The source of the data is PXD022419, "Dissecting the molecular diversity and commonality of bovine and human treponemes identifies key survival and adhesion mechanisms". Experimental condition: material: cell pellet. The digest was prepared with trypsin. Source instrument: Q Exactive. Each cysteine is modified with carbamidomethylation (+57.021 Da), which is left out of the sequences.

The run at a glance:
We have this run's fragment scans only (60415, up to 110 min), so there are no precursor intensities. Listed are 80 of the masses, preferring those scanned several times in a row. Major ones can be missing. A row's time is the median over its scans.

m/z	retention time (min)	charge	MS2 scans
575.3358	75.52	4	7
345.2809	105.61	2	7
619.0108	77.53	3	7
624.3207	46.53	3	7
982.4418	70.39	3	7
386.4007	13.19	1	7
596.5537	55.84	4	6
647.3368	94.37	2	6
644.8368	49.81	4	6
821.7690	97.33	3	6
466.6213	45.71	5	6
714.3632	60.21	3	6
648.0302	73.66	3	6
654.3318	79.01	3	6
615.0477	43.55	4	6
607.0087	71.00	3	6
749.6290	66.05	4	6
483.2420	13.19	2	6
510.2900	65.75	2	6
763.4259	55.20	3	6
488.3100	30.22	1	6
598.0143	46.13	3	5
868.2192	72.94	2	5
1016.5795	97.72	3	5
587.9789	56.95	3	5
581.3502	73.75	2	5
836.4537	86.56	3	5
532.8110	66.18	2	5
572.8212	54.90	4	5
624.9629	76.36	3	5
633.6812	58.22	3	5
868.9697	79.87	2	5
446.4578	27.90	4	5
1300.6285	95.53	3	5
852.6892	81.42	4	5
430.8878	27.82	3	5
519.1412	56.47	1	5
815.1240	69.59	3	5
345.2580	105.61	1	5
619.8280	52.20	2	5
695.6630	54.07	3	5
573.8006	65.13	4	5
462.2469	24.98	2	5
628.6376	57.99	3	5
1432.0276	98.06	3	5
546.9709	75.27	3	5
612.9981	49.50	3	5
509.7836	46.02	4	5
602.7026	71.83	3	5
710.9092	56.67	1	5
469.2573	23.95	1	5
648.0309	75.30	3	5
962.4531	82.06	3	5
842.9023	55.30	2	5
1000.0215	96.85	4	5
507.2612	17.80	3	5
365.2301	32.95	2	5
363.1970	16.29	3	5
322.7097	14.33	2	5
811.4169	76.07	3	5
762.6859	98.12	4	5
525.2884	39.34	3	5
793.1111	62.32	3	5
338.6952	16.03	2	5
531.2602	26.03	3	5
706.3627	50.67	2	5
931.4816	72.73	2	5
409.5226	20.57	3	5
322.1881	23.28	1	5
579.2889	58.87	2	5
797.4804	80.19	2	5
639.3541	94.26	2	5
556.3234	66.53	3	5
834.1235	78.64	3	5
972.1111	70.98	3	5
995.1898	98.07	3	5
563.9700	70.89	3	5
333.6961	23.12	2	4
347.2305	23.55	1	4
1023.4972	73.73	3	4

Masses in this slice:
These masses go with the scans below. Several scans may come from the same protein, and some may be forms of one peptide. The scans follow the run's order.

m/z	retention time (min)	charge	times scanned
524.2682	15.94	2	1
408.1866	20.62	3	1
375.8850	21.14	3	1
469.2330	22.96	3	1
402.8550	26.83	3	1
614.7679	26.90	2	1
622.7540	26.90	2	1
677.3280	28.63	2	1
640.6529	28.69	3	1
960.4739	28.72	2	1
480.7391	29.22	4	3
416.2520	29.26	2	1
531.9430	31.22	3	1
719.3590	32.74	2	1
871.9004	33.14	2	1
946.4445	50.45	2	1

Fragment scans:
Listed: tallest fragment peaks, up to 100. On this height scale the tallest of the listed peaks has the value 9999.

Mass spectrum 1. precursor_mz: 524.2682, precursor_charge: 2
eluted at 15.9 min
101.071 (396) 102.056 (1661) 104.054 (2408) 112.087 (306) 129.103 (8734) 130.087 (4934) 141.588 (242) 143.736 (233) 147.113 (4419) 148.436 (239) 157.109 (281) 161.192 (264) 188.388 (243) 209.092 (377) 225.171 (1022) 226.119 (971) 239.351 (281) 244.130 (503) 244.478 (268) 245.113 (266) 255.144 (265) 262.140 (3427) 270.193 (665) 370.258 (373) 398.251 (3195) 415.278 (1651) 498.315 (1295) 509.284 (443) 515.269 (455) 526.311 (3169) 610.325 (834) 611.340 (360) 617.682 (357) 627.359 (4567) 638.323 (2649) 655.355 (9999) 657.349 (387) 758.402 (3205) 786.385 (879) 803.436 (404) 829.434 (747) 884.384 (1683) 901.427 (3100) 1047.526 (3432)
Peak annotations: y1+ = 147.11; y2+ = 262.14; b2+ = 270.19; b3+ = 398.25; b4+ = 526.31; b5+ = 655.36; b6+ = 786.39; b7+ = 901.43; y1-H2O+ = 129.10; y1-NH3+ = 130.09; y2-H2O+ = 244.13; y2-NH3+ = 245.11; b4-NH3+ = 509.28; b4-NH3++ = 255.14; b5-NH3+ = 638.32; a3+ = 370.26; a4+ = 498.32; a5+ = 627.36; a6+ = 758.40; prec+ = 1047.53; Q immonium = 101.07; E immonium = 102.06; M immonium = 104.05; R-NH3 immonium = 112.09
Rank 1: RIQQEMDK, probability 99%
Protein: Putative peptidase (ygeY, A0A0B7GUD4, Treponema phagedenis)

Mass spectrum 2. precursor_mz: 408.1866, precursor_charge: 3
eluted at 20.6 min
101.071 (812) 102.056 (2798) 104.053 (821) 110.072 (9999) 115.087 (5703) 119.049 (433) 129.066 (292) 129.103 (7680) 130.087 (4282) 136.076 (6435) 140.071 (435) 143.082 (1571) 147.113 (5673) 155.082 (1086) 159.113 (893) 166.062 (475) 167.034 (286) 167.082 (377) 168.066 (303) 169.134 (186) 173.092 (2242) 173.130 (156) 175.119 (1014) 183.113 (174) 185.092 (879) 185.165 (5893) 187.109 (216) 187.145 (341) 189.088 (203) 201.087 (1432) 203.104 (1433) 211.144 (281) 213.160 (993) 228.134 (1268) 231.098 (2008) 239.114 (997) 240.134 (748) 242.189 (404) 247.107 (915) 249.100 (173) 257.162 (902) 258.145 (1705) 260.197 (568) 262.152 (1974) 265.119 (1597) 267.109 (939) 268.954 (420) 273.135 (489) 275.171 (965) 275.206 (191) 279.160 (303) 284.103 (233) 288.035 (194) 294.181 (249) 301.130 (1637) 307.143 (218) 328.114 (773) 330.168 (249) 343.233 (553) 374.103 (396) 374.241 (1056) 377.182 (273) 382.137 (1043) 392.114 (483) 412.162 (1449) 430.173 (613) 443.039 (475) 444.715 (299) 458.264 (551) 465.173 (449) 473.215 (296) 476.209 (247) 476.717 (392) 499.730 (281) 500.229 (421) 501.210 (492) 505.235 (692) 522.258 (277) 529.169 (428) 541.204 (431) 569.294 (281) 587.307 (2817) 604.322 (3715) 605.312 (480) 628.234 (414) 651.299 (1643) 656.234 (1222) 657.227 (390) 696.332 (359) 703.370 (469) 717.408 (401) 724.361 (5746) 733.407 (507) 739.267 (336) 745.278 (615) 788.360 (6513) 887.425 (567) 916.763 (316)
Peak annotations: y1+ = 147.11; y2+ = 260.20; y4+ = 522.26; y5+ = 651.30; y6+ = 788.36; y7++ = 476.21; b2+ = 143.08; y1-H2O+ = 129.10; y1-NH3+ = 130.09; y3-CH4SO+ = 343.23; y4-NH3+ = 505.24; y6-CH4SO+ = 724.36; y7-CH4SO+ = 887.43; a2+ = 115.09; EDM[Oxidation]-H2O internal = 374.10; HED internal = 382.14; EDM[Oxidation] internal = 392.11; EYH-H2O internal = 412.16; EYH internal = 430.17; AEYH internal = 501.21; HEDM[Oxidation] internal = 529.17; E immonium = 102.06; M immonium = 104.05; H immonium = 110.07; Y immonium = 136.08
Rank 1: AAEYHEDM[Oxidation]IK, probability 99%
Protein: Putative peptidase (ygeY, A0A0B7GUD4, Treponema phagedenis)

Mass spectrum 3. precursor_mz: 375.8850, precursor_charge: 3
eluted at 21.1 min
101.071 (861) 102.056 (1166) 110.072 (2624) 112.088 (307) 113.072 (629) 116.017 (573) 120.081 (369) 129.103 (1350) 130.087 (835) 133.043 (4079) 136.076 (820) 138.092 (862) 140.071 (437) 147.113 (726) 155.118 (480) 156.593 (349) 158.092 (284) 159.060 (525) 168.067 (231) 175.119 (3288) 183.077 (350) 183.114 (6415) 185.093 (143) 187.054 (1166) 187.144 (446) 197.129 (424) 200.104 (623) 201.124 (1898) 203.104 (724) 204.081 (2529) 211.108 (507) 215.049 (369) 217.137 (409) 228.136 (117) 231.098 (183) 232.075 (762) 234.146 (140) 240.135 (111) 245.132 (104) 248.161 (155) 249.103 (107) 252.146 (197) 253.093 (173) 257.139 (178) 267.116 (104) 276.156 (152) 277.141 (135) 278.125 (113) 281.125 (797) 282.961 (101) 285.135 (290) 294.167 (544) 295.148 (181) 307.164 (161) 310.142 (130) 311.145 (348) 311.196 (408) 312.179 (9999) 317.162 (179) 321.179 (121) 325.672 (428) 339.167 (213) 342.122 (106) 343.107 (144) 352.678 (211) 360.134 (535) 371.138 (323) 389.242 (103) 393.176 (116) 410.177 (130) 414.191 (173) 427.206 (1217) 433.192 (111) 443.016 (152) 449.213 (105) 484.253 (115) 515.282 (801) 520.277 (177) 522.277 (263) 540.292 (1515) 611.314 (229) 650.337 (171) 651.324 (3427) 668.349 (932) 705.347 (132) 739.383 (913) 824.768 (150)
Peak annotations: y1+ = 175.12; y2+ = 312.18; y2++ = 156.59; y3+ = 427.21; y4+ = 540.29; y1-NH3+ = 158.09; y2-H2O+ = 294.17; y3-NH3+ = 410.18; y4-H2O+ = 522.28; b2-H2O+ = 240.14; a1+ = 102.06; H immonium = 110.07; R-NH3 immonium = 112.09
Rank 1: EKLKSIDHR, probability 95%
Protein: PIN domain-containing protein (HMPREF9195_00004, A0AA87NT38, Treponema medium)

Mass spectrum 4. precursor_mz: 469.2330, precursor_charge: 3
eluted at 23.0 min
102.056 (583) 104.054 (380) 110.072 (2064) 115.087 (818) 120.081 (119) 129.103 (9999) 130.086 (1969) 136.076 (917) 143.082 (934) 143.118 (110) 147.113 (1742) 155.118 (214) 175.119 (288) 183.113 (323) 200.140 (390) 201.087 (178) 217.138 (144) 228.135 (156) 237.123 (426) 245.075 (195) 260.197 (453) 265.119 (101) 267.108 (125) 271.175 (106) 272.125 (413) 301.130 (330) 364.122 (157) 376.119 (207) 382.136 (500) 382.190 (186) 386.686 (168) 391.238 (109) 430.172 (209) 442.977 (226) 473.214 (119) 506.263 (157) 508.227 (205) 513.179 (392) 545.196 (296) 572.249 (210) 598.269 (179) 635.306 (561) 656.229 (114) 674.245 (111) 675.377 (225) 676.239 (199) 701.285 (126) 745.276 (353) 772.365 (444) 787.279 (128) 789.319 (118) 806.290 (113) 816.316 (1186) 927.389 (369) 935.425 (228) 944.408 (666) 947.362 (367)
Peak annotations: y1+ = 147.11; y2+ = 260.20; y3+ = 391.24; y4+ = 506.26; y5+ = 635.31; y6+ = 772.37; y6++ = 386.69; y7+ = 935.43; b2+ = 200.14; b3+ = 271.18; b9++ = 508.23; y1-H2O+ = 129.10; y1-NH3+ = 130.09; b2-NH3+ = 183.11; AAE internal = 272.13; HED-H2O internal = 364.12; EDM internal = 376.12; HED internal = 382.14; EYH internal = 430.17; HEDM internal = 513.18; YHED internal = 545.20; E immonium = 102.06; M immonium = 104.05; H immonium = 110.07; Y immonium = 136.08
Rank 1: AKAAEYHEDMIK, probability 99%
Protein: Putative peptidase (ygeY, A0A0B7GUD4, Treponema phagedenis)

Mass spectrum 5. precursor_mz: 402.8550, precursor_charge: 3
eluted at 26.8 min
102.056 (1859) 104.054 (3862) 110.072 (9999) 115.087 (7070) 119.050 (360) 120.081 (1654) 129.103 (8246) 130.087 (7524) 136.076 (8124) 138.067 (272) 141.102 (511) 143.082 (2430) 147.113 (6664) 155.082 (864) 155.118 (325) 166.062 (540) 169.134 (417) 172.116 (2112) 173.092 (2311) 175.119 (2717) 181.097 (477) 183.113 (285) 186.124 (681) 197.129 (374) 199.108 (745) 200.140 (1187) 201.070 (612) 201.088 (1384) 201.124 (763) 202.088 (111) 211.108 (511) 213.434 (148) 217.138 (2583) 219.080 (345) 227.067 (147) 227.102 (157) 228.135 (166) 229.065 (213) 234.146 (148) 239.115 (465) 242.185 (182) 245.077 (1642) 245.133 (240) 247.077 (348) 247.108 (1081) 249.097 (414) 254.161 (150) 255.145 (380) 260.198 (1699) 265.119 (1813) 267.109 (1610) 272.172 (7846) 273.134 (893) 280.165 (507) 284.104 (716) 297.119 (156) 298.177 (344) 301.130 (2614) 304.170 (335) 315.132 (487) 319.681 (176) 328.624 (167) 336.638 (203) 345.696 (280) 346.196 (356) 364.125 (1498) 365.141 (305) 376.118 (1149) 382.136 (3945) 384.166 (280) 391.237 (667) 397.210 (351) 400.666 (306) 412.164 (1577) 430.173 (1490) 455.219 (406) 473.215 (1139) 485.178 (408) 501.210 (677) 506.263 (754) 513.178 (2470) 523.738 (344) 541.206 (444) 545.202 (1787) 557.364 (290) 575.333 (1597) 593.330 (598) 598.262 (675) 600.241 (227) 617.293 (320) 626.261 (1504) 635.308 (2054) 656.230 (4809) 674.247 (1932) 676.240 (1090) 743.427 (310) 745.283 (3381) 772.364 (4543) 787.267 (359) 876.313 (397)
Compared with scan 2, the neutral mass is about 15.99 Da lighter. Recurring here: scan 2's b2+, y1+ and y2+. Moved by the same mass: scan 2's y4+ to 506.26, y5+ to 635.31, y6+ to 772.36.
Peak annotations: y1+ = 147.11; y2+ = 260.20; y3+ = 391.24; y4+ = 506.26; y5+ = 635.31; y6+ = 772.36; b2+ = 143.08; y1-H2O+ = 129.10; y1-NH3+ = 130.09; y2-H2O+ = 242.19; y5-H2O+ = 617.29; y8-H2O++ = 523.74; a2+ = 115.09; HED-H2O internal = 364.13; EDM internal = 376.12; HED internal = 382.14; EYH-H2O internal = 412.16; EYH internal = 430.17; AEYH internal = 501.21; HEDM internal = 513.18; YHED internal = 545.20; E immonium = 102.06; M immonium = 104.05; H immonium = 110.07; Y immonium = 136.08
Rank 1: AAEYHEDMIK, probability 99%
Protein: Putative peptidase (ygeY, A0A0B7GUD4, Treponema phagedenis)

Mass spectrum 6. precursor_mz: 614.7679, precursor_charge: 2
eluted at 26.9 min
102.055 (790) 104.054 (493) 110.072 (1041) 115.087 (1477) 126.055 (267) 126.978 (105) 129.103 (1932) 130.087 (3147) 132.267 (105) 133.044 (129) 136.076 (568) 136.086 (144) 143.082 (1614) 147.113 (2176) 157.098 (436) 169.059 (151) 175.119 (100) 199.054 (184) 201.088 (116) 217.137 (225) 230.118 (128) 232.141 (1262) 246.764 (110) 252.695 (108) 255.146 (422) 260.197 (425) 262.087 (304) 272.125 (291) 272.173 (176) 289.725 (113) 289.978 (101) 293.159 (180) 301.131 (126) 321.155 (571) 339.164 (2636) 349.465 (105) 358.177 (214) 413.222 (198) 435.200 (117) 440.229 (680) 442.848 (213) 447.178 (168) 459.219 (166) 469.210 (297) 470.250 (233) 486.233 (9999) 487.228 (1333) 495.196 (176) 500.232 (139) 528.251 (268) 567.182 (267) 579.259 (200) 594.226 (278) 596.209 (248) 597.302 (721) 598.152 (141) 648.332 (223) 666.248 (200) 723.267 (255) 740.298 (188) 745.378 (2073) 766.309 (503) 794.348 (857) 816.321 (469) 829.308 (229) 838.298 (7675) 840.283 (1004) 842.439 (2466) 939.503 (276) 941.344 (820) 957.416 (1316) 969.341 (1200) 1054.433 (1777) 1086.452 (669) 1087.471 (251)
Compared with scan 5, the neutral mass is about 21.98 Da heavier. The peaks in common include that scan's b2+, y1+ and y2+. Shifted by that mass: scan 5's y4+ to 528.25, y6+ to 794.35.
Peak annotations: y1+ = 147.11; y2+ = 260.20; y4+ = 528.25; y6+ = 794.35; y7+ = 957.42; y8+ = 1086.45; y9++ = 579.26; b2+ = 143.08; b3+ = 272.13; b7+ = 838.30; b8+ = 969.34; y1-H2O+ = 129.10; y1-NH3+ = 130.09; a2+ = 115.09; a8+ = 941.34; YHED[Cation:Na] internal = 567.18; E immonium = 102.06; M immonium = 104.05; H immonium = 110.07; Y immonium = 136.08
Rank 1: AAEYHEDMIK, carrying a sodium ion in place of a proton (+21.982 Da) at an undetermined site, probability 90%
Protein: Putative peptidase (ygeY, A0A0B7GUD4, Treponema phagedenis)

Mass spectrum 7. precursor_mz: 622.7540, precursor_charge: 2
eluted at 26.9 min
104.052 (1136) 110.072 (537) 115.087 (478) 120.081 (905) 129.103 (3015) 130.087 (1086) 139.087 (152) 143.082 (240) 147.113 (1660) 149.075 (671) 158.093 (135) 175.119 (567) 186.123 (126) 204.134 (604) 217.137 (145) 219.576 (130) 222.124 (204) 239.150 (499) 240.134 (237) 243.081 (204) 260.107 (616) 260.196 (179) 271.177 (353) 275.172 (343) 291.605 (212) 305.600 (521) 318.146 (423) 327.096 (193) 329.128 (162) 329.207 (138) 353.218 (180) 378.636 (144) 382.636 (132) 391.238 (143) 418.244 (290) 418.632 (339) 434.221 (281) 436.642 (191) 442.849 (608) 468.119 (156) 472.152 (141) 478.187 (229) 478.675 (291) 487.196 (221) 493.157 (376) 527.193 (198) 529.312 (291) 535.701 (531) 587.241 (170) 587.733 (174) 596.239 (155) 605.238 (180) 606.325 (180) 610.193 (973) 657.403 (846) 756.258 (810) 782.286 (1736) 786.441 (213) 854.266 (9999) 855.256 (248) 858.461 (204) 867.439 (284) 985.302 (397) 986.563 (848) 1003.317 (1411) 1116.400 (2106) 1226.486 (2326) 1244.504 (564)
Compared with scan 5, this peptide measures about 37.95 Da heavier. The peaks in common include that scan's b2+, y1+, y2+ and y3+.
Peak annotations: y1+ = 147.11; y2+ = 260.20; y3+ = 391.24; b2+ = 143.08; b5+ = 610.19; b5++ = 305.60; b7+ = 854.27; b8+ = 985.30; b8++ = 493.16; y1-H2O+ = 129.10; y1-NH3+ = 130.09; b7-H2O++ = 418.63; a2+ = 115.09; E[Cation:Ca]YH internal = 468.12; M immonium = 104.05; H immonium = 110.07
Rank 1: AAEYHEDMIK, carrying a calcium ion in place of two protons (+37.947 Da) at an undetermined site, probability 90%
Protein: Putative peptidase (ygeY, A0A0B7GUD4, Treponema phagedenis)

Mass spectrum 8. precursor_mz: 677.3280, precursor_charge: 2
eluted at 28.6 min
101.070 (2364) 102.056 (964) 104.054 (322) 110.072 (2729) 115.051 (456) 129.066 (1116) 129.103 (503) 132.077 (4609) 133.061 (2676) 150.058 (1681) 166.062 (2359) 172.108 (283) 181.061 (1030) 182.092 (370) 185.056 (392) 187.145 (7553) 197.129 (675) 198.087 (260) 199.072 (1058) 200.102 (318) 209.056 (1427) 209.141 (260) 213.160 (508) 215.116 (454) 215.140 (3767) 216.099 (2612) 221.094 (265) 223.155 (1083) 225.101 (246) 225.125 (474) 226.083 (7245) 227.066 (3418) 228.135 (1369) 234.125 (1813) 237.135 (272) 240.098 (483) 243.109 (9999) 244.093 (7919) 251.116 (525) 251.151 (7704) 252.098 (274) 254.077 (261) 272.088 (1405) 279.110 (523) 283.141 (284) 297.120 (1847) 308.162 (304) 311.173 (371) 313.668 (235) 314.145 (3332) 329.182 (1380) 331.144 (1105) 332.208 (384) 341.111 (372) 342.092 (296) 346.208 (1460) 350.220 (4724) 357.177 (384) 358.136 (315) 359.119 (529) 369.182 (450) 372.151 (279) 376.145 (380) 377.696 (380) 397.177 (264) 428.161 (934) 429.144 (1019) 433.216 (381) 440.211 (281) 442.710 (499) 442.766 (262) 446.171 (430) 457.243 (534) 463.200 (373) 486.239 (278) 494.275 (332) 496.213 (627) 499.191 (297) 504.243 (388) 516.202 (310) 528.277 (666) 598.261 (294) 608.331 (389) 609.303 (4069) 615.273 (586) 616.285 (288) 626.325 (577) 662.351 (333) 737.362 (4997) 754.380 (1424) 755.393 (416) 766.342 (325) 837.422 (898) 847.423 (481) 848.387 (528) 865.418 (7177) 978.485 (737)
Peak annotations: y1+ = 133.06; y3+ = 376.15; b2+ = 251.15; b3+ = 350.22; b5+ = 494.28; b6+ = 609.30; b7+ = 737.36; b7++ = 369.18; b8+ = 865.42; b8++ = 433.22; y1-H2O+ = 115.05; y2-H2O+ = 244.09; y3-H2O+ = 358.14; y3-NH3+ = 359.12; b3-H2O+ = 332.21; b8-NH3+ = 848.39; a2+ = 223.16; a8+ = 837.42; INE internal = 357.18; DQQ internal = 372.15; Q immonium = 101.07; E immonium = 102.06; H immonium = 110.07
Rank 1: IHVGSDQQINEN, probability 99%
Protein: Uncharacterized protein (FUT82_13820, A0A0B7GT47, Treponema phagedenis)

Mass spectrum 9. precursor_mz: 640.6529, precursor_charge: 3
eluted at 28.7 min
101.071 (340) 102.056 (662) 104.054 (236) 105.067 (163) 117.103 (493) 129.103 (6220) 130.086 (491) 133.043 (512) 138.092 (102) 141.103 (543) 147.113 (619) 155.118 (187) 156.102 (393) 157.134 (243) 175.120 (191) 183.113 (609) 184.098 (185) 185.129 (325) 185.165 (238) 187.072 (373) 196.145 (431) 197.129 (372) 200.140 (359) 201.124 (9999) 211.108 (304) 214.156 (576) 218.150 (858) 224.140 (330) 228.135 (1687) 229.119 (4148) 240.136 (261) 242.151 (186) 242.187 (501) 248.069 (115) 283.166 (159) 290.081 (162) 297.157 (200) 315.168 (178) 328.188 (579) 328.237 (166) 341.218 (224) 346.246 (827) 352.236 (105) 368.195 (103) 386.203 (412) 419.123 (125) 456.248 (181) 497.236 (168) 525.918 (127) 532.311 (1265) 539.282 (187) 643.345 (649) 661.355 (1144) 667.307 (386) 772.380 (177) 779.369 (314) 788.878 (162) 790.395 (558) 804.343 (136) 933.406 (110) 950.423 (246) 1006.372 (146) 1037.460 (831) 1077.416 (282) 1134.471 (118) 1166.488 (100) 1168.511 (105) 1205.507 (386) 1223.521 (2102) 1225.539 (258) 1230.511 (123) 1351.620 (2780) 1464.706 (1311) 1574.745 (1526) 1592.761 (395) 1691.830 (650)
Peak annotations: y1+ = 147.11; y2+ = 218.15; y3+ = 346.25; y5+ = 532.31; y6+ = 661.36; y7+ = 790.40; y8+ = 950.42; y9+ = 1037.46; y11+ = 1223.52; y12+ = 1351.62; y13+ = 1464.71; y14+ = 1592.76; y15+ = 1691.83; b2+ = 229.12; b3+ = 328.19; b4+ = 456.25; y1-H2O+ = 129.10; y1-NH3+ = 130.09; y2-H2O+ = 200.14; y3-H2O+ = 328.24; y6-H2O+ = 643.35; y7-H2O+ = 772.38; y8-NH3+ = 933.41; y11-H2O+ = 1205.51; y12-H2O++ = 667.31; y14-H2O+ = 1574.75; b2-H2O+ = 211.11; a2+ = 201.12; GE internal = 187.07; QL-CO internal = 214.16; VQ internal = 228.14; QL internal = 242.15; LK internal = 242.19; SC internal = 248.07; CE internal = 290.08; KGE-H2O internal = 297.16; KGE internal = 315.17; LVQ internal = 341.22; GEKA internal = 386.20; CEE internal = 419.12; Q immonium = 101.07; E immonium = 102.06; C(cam) immonium = 133.04
Rank 1: DLVQLKGESCEEGEKAK, probability 99%
Protein: Putative peptidase (ygeY, A0A0B7GUD4, Treponema phagedenis)

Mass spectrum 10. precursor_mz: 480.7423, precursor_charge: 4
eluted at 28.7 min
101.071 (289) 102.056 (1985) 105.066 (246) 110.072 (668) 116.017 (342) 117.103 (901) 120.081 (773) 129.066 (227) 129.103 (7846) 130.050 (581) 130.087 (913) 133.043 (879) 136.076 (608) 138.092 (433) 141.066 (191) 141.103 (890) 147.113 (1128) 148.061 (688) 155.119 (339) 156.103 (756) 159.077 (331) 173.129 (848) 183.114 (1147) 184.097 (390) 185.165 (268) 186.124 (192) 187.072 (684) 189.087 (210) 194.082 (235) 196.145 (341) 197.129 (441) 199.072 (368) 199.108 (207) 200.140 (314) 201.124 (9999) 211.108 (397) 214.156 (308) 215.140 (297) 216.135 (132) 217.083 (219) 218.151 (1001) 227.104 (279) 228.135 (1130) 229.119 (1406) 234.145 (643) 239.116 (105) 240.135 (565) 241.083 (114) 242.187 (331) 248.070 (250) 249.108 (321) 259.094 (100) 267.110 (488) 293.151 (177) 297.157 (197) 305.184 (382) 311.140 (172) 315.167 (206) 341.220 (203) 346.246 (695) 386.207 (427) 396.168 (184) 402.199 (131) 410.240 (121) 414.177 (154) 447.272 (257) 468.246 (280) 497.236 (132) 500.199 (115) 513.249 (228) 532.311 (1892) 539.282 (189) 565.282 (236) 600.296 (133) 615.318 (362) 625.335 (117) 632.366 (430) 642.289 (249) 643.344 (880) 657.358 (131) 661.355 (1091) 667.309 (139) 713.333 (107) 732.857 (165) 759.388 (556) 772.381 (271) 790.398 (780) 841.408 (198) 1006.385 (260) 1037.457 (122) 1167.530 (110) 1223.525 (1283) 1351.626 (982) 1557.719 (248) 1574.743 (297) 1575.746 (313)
Same neutral mass as scan 9, at another charge and at about the same time. Shared peaks include that scan's y2+, y3+, y5+, y6+, y7+, y9+, y11+ and y12+.
Peak annotations: y1+ = 147.11; y2+ = 218.15; y3+ = 346.25; y5+ = 532.31; y6+ = 661.36; y7+ = 790.40; y9+ = 1037.46; y11+ = 1223.53; y12+ = 1351.63; y13++ = 732.86; b2+ = 229.12; y1-H2O+ = 129.10; y1-NH3+ = 130.09; y2-H2O+ = 200.14; y6-H2O+ = 643.34; y7-H2O+ = 772.38; y12-H2O++ = 667.31; y14-H2O+ = 1574.74; y14-NH3+ = 1575.75; b2-H2O+ = 211.11; a2+ = 201.12; KGE-H2O internal = 297.16; KGE internal = 315.17; LVQ internal = 341.22; GEKA internal = 386.21; KGES internal = 402.20; Q immonium = 101.07; E immonium = 102.06; C(cam) immonium = 133.04
Rank 1: DLVQLKGESCEEGEKAK, probability 99%
Protein: Putative peptidase (ygeY, A0A0B7GUD4, Treponema phagedenis)
Looks chimeric with: HEFVEATE, 2+, precursor 481.22. Ions: y1+ = 148.06; y2+ = 249.11; b2+ = 267.11; b3+ = 414.18; b4+ = 513.25; b5+ = 642.29; b6+ = 713.33

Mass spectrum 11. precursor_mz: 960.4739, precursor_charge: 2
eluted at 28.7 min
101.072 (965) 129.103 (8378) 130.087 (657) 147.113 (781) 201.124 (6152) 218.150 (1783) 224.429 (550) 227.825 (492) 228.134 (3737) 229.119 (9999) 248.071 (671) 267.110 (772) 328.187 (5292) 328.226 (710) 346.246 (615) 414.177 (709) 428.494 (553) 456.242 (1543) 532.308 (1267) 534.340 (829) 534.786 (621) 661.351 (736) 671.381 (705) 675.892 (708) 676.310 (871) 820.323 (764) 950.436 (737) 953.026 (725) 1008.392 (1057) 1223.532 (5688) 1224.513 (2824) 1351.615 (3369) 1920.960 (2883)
The same neutral mass as scan 9, at another charge and at about the same time. Shared peaks include scan 9's y1+, y2+, y3+, y5+, y6+, y8+, y11+ and y12+.
Peak annotations: y1+ = 147.11; y2+ = 218.15; y3+ = 346.25; y5+ = 532.31; y6+ = 661.35; y8+ = 950.44; y11+ = 1223.53; y12+ = 1351.62; y12++ = 676.31; b2+ = 229.12; b3+ = 328.19; b4+ = 456.24; y1-H2O+ = 129.10; y1-NH3+ = 130.09; a2+ = 201.12; VQ internal = 228.13; SC internal = 248.07; Q immonium = 101.07
Rank 1: DLVQLKGESCEEGEKAK, probability 99%
Protein: Putative peptidase (ygeY, A0A0B7GUD4, Treponema phagedenis)

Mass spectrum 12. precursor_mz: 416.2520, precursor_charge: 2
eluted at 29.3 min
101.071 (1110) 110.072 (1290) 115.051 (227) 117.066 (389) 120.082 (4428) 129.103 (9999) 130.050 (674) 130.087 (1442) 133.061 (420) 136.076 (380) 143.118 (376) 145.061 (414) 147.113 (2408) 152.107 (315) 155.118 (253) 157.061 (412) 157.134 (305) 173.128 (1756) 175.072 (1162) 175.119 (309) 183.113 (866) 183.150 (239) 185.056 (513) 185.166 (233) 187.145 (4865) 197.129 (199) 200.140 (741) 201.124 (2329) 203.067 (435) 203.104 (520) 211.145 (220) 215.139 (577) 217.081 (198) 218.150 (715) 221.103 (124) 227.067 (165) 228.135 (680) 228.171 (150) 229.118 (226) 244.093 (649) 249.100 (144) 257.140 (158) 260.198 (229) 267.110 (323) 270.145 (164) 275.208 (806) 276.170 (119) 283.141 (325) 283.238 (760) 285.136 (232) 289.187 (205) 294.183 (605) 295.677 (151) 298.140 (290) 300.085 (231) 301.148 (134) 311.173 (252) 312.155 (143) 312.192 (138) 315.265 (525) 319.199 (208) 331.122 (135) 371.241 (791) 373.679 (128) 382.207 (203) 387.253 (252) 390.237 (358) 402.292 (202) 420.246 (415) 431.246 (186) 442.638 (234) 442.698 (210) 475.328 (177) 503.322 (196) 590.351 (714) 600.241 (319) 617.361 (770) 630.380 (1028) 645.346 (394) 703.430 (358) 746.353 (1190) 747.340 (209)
Peak annotations: y1+ = 147.11; y2+ = 218.15; y3+ = 289.19; y4+ = 390.24; y5+ = 503.32; y6+ = 617.36; b2+ = 215.14; y1-H2O+ = 129.10; y1-NH3+ = 130.09; y2-H2O+ = 200.14; y2-NH3+ = 201.12; b2-H2O+ = 197.13; b3-H2O+ = 311.17; b3-NH3+ = 312.16; a2+ = 187.15
Rank 1: TLNLTAAK, probability 99%
Protein: Uncharacterized protein (FUT82_13820, A0A0B7GT47, Treponema phagedenis)

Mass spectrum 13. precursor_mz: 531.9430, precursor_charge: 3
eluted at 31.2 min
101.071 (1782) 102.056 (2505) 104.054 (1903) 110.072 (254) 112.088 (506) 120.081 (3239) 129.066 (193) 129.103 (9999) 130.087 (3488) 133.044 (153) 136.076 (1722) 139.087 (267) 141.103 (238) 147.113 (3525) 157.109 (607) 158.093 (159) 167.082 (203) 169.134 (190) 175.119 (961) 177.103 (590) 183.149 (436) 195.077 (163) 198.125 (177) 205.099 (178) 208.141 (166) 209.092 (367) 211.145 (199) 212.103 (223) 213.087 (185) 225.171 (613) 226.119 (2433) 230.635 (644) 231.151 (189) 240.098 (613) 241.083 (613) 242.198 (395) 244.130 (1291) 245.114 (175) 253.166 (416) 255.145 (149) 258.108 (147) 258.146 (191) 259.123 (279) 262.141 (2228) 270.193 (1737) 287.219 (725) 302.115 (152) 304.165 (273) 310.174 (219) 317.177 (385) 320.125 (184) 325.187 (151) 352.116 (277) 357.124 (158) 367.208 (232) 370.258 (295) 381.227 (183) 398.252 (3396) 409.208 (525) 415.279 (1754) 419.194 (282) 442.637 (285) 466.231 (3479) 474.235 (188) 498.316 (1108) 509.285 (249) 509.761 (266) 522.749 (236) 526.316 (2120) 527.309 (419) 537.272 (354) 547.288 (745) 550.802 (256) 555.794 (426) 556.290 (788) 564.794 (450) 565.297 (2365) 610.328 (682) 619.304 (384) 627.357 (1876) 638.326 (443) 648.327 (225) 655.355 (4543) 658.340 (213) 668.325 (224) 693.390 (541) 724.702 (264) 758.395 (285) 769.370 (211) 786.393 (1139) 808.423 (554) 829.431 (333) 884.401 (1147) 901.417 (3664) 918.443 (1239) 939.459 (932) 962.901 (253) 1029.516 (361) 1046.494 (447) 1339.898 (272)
Relative to scan 1, the neutral mass is about 546.29 Da heavier. The peaks in common include that scan's b2+, b3+, b4+, b5+, b6+, b7+, y1+ and y2+.
Peak annotations: y1+ = 147.11; y2+ = 262.14; y3+ = 409.21; y4+ = 466.23; y5+ = 565.30; y6+ = 693.39; y7+ = 808.42; y8+ = 939.46; b2+ = 270.19; b3+ = 398.25; b4+ = 526.32; b5+ = 655.36; b6+ = 786.39; b7+ = 901.42; b8+ = 1029.52; b9++ = 564.79; y1-H2O+ = 129.10; y1-NH3+ = 130.09; y2-H2O+ = 244.13; y2-NH3+ = 245.11; y5-H2O+ = 547.29; b2-NH3+ = 253.17; b3-NH3+ = 381.23; b4-NH3+ = 509.29; b4-NH3++ = 255.15; b5-NH3+ = 638.33; b6-NH3+ = 769.37; b7-NH3+ = 884.40; b9-H2O++ = 555.79; b9-NH3++ = 556.29; a2+ = 242.20; a3+ = 370.26; a4+ = 498.32; a5+ = 627.36; a6+ = 758.40; GF-CO internal = 177.10; GF internal = 205.10; QE-H2O internal = 240.10; QE internal = 258.11; VGF internal = 304.17; GFD internal = 320.13; VGFD internal = 419.19; MDKV internal = 474.24; Q immonium = 101.07; E immonium = 102.06; M immonium = 104.05; R-NH3 immonium = 112.09; F immonium = 120.08
Rank 1: RIQQEMDKVGFDK, probability 99%
Protein: Putative peptidase (ygeY, A0A0B7GUD4, Treponema phagedenis)

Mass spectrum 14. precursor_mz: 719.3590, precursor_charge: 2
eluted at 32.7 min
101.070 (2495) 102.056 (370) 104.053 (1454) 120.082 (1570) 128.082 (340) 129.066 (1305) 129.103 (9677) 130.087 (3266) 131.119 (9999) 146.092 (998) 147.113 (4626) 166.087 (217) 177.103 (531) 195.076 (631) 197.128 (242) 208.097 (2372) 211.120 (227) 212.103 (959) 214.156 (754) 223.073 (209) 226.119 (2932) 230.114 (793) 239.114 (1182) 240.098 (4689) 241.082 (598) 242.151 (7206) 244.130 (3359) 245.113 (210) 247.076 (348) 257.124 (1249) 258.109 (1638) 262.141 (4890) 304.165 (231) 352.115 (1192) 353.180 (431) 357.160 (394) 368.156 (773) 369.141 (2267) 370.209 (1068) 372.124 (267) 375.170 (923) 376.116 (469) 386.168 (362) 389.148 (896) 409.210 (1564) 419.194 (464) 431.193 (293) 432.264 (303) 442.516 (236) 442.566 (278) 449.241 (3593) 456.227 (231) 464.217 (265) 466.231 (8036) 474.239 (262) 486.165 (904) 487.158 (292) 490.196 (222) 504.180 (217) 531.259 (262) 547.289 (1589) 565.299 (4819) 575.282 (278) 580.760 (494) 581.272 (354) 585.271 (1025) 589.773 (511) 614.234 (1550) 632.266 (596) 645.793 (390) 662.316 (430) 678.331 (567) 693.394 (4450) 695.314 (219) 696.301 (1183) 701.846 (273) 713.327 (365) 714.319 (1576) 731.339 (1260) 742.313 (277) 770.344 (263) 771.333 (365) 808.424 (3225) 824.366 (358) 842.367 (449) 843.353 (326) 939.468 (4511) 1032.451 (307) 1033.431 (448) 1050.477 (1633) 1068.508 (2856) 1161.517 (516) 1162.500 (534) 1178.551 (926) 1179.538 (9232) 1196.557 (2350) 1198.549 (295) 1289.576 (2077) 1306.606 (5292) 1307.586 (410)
Against scan 13, the neutral mass is about 156.10 Da lighter. Shared peaks include scan 13's y1+, y2+, y3+, y4+, y5+, y6+, y7+ and y8+. Moved by the same mass: that scan's b3+ to 242.15 (b2+ here), b4+ to 370.21 (b3+ here).
Peak annotations: y1+ = 147.11; y2+ = 262.14; y3+ = 409.21; y4+ = 466.23; y5+ = 565.30; y6+ = 693.39; y7+ = 808.42; y8+ = 939.47; y9+ = 1068.51; y10+ = 1196.56; b2+ = 242.15; b3+ = 370.21; y1-H2O+ = 129.10; y1-NH3+ = 130.09; y2-H2O+ = 244.13; y2-NH3+ = 245.11; y5-H2O+ = 547.29; y10-H2O+ = 1178.55; y10-NH3+ = 1179.54; y11-H2O+ = 1306.61; y11-NH3+ = 1307.59; b3-NH3+ = 353.18; a2+ = 214.16; QE-CO internal = 230.11; QE-H2O internal = 240.10; MD internal = 247.08; QQ internal = 257.12; QE internal = 258.11; VGF internal = 304.17; QQE-H2O internal = 368.16; MDK internal = 375.17; EMD internal = 376.12; QQE internal = 386.17; QEM internal = 389.15; VGFD internal = 419.19; KVGF internal = 432.26; MDKV internal = 474.24; QEMD internal = 504.18; Q immonium = 101.07; E immonium = 102.06; M immonium = 104.05; F immonium = 120.08
Rank 1: IQQEMDKVGFDK, probability 99%
Protein: Putative peptidase (ygeY, A0A0B7GUD4, Treponema phagedenis)

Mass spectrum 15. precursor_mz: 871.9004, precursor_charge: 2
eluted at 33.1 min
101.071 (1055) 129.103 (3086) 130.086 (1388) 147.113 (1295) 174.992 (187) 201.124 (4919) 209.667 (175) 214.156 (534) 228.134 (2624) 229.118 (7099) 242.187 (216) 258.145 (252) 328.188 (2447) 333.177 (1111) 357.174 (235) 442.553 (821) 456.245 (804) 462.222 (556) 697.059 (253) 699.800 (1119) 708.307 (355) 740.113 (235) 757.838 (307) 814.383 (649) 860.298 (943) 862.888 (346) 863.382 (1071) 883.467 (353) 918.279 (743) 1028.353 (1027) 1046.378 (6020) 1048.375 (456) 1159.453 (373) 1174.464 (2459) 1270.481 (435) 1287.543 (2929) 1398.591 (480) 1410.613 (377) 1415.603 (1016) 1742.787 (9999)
Against scan 11, the neutral mass is about 177.15 Da lighter. Shared peaks include that scan's b2+, b3+, b4+ and y1+. Shifted by that mass: that scan's y11+ to 1046.38 (y9+ here), y12+ to 1174.46 (y10+ here).
Peak annotations: y1+ = 147.11; y3+ = 333.18; y4+ = 462.22; y7+ = 860.30; y9+ = 1046.38; y10+ = 1174.46; y11+ = 1287.54; y12+ = 1415.60; y12++ = 708.31; y13++ = 757.84; y14++ = 814.38; b2+ = 229.12; b3+ = 328.19; b4+ = 456.25; b12+ = 1410.61; y1-H2O+ = 129.10; y1-NH3+ = 130.09; y2-H2O+ = 258.15; y9-H2O+ = 1028.35; y12-NH3+ = 1398.59; y12-NH3++ = 699.80; a2+ = 201.12; prec-H2O++ = 862.89; prec-NH3++ = 863.38; prec+ = 1742.79; VQ internal = 228.13; LK internal = 242.19; Q immonium = 101.07
Rank 1: DLVQLKGESCEEGEK and a sodium ion in place of a proton (+21.982 Da), position not fixed by the fragments, probability 90%
Protein: Putative peptidase (ygeY, A0A0B7GUD4, Treponema phagedenis)

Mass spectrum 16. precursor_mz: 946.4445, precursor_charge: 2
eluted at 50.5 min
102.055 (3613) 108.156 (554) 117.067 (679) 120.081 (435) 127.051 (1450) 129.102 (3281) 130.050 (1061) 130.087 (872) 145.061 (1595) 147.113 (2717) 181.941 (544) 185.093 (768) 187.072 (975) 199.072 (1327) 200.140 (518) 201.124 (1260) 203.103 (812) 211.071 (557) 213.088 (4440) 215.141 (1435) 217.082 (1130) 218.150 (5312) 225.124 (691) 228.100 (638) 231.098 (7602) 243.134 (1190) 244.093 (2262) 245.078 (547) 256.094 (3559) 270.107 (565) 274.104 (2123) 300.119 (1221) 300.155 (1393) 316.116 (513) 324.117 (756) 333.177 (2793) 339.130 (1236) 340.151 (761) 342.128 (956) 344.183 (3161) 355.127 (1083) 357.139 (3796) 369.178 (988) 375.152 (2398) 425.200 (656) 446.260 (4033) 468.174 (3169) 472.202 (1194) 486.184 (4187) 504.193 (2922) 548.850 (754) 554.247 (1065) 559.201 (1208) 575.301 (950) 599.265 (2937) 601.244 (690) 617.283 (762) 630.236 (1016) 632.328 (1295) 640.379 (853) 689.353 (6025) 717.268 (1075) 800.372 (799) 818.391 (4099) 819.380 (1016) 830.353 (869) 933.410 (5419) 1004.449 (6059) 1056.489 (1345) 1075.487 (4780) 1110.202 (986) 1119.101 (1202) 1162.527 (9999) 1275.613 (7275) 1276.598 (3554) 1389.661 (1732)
Peak annotations: y1+ = 147.11; y2+ = 218.15; y3+ = 333.18; y4+ = 446.26; y5+ = 575.30; y6+ = 632.33; y7+ = 689.35; y8+ = 818.39; y9+ = 933.41; y10+ = 1004.45; y11+ = 1075.49; y12+ = 1162.53; y13+ = 1275.61; b2+ = 145.06; b3+ = 274.10; b4+ = 375.15; b5+ = 504.19; b6+ = 617.28; y1-H2O+ = 129.10; y1-NH3+ = 130.09; y2-H2O+ = 200.14; y2-NH3+ = 201.12; y8-H2O+ = 800.37; b2-H2O+ = 127.05; b3-H2O+ = 256.09; b4-H2O+ = 357.14; b5-H2O+ = 486.18; b6-H2O+ = 599.27; b11-H2O+ = 1056.49; a2+ = 117.07; AD internal = 187.07; SE-H2O internal = 199.07; ET-CO internal = 203.10; ET-H2O internal = 213.09; EI-CO internal = 215.14; SE internal = 217.08; EI-H2O internal = 225.12; ET internal = 231.10; EI internal = 243.13; EGG internal = 244.09; DE internal = 245.08; GEL internal = 300.16; ADE internal = 316.12; TEI internal = 344.18; E immonium = 102.06
Rank 1: GSETEILSAADEGGELDAK, probability 99%
Protein: Uncharacterized protein (FUT82_13820, A0A0B7GT47, Treponema phagedenis)

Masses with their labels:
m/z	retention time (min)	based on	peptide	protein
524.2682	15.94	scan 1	RIQQEMDK	ygeY
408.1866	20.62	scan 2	AAEYHEDM[Oxidation]IK	ygeY
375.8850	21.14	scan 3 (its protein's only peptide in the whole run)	EKLKSIDHR	PIN domain-containing protein (A0AA87NT38) (rests on one peptide)
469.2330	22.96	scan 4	AKAAEYHEDMIK	ygeY
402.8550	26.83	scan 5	AAEYHEDMIK	ygeY
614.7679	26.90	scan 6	AAEYHEDMIK plus a sodium ion in place of a proton (+21.982 Da), site not determined	ygeY
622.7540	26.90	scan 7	AAEYHEDMIK + a calcium ion in place of two protons (+37.947 Da) (site open)	ygeY
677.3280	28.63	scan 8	IHVGSDQQINEN	Uncharacterized protein (A0A0B7GT47)
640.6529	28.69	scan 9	DLVQLKGESCEEGEKAK	ygeY
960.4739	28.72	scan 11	DLVQLKGESCEEGEKAK	ygeY
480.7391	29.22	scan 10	DLVQLKGESCEEGEKAK	ygeY
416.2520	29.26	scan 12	TLNLTAAK	Uncharacterized protein (A0A0B7GT47)
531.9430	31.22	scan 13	RIQQEMDKVGFDK	ygeY
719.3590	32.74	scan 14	IQQEMDKVGFDK	ygeY
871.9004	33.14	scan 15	DLVQLKGESCEEGEK with a sodium ion in place of a proton (+21.982 Da); the site is not settled	ygeY
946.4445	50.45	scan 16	GSETEILSAADEGGELDAK	Uncharacterized protein (A0A0B7GT47)

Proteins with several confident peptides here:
- Scans 1, 2, 4, 5, 6, 7, 9, 10, 11, 13, 14 and 15: 7 peptides of Putative peptidase (ygeY, A0A0B7GUD4, Treponema phagedenis). These scans cover residues 11-22 and 26-55 of its 440 residues.
- Scans 8, 12 and 16: 3 peptides of Uncharacterized protein (FUT82_13820, A0A0B7GT47, Treponema phagedenis). These scans cover residues 61-79, 173-180 and 244-255 of its 255 residues.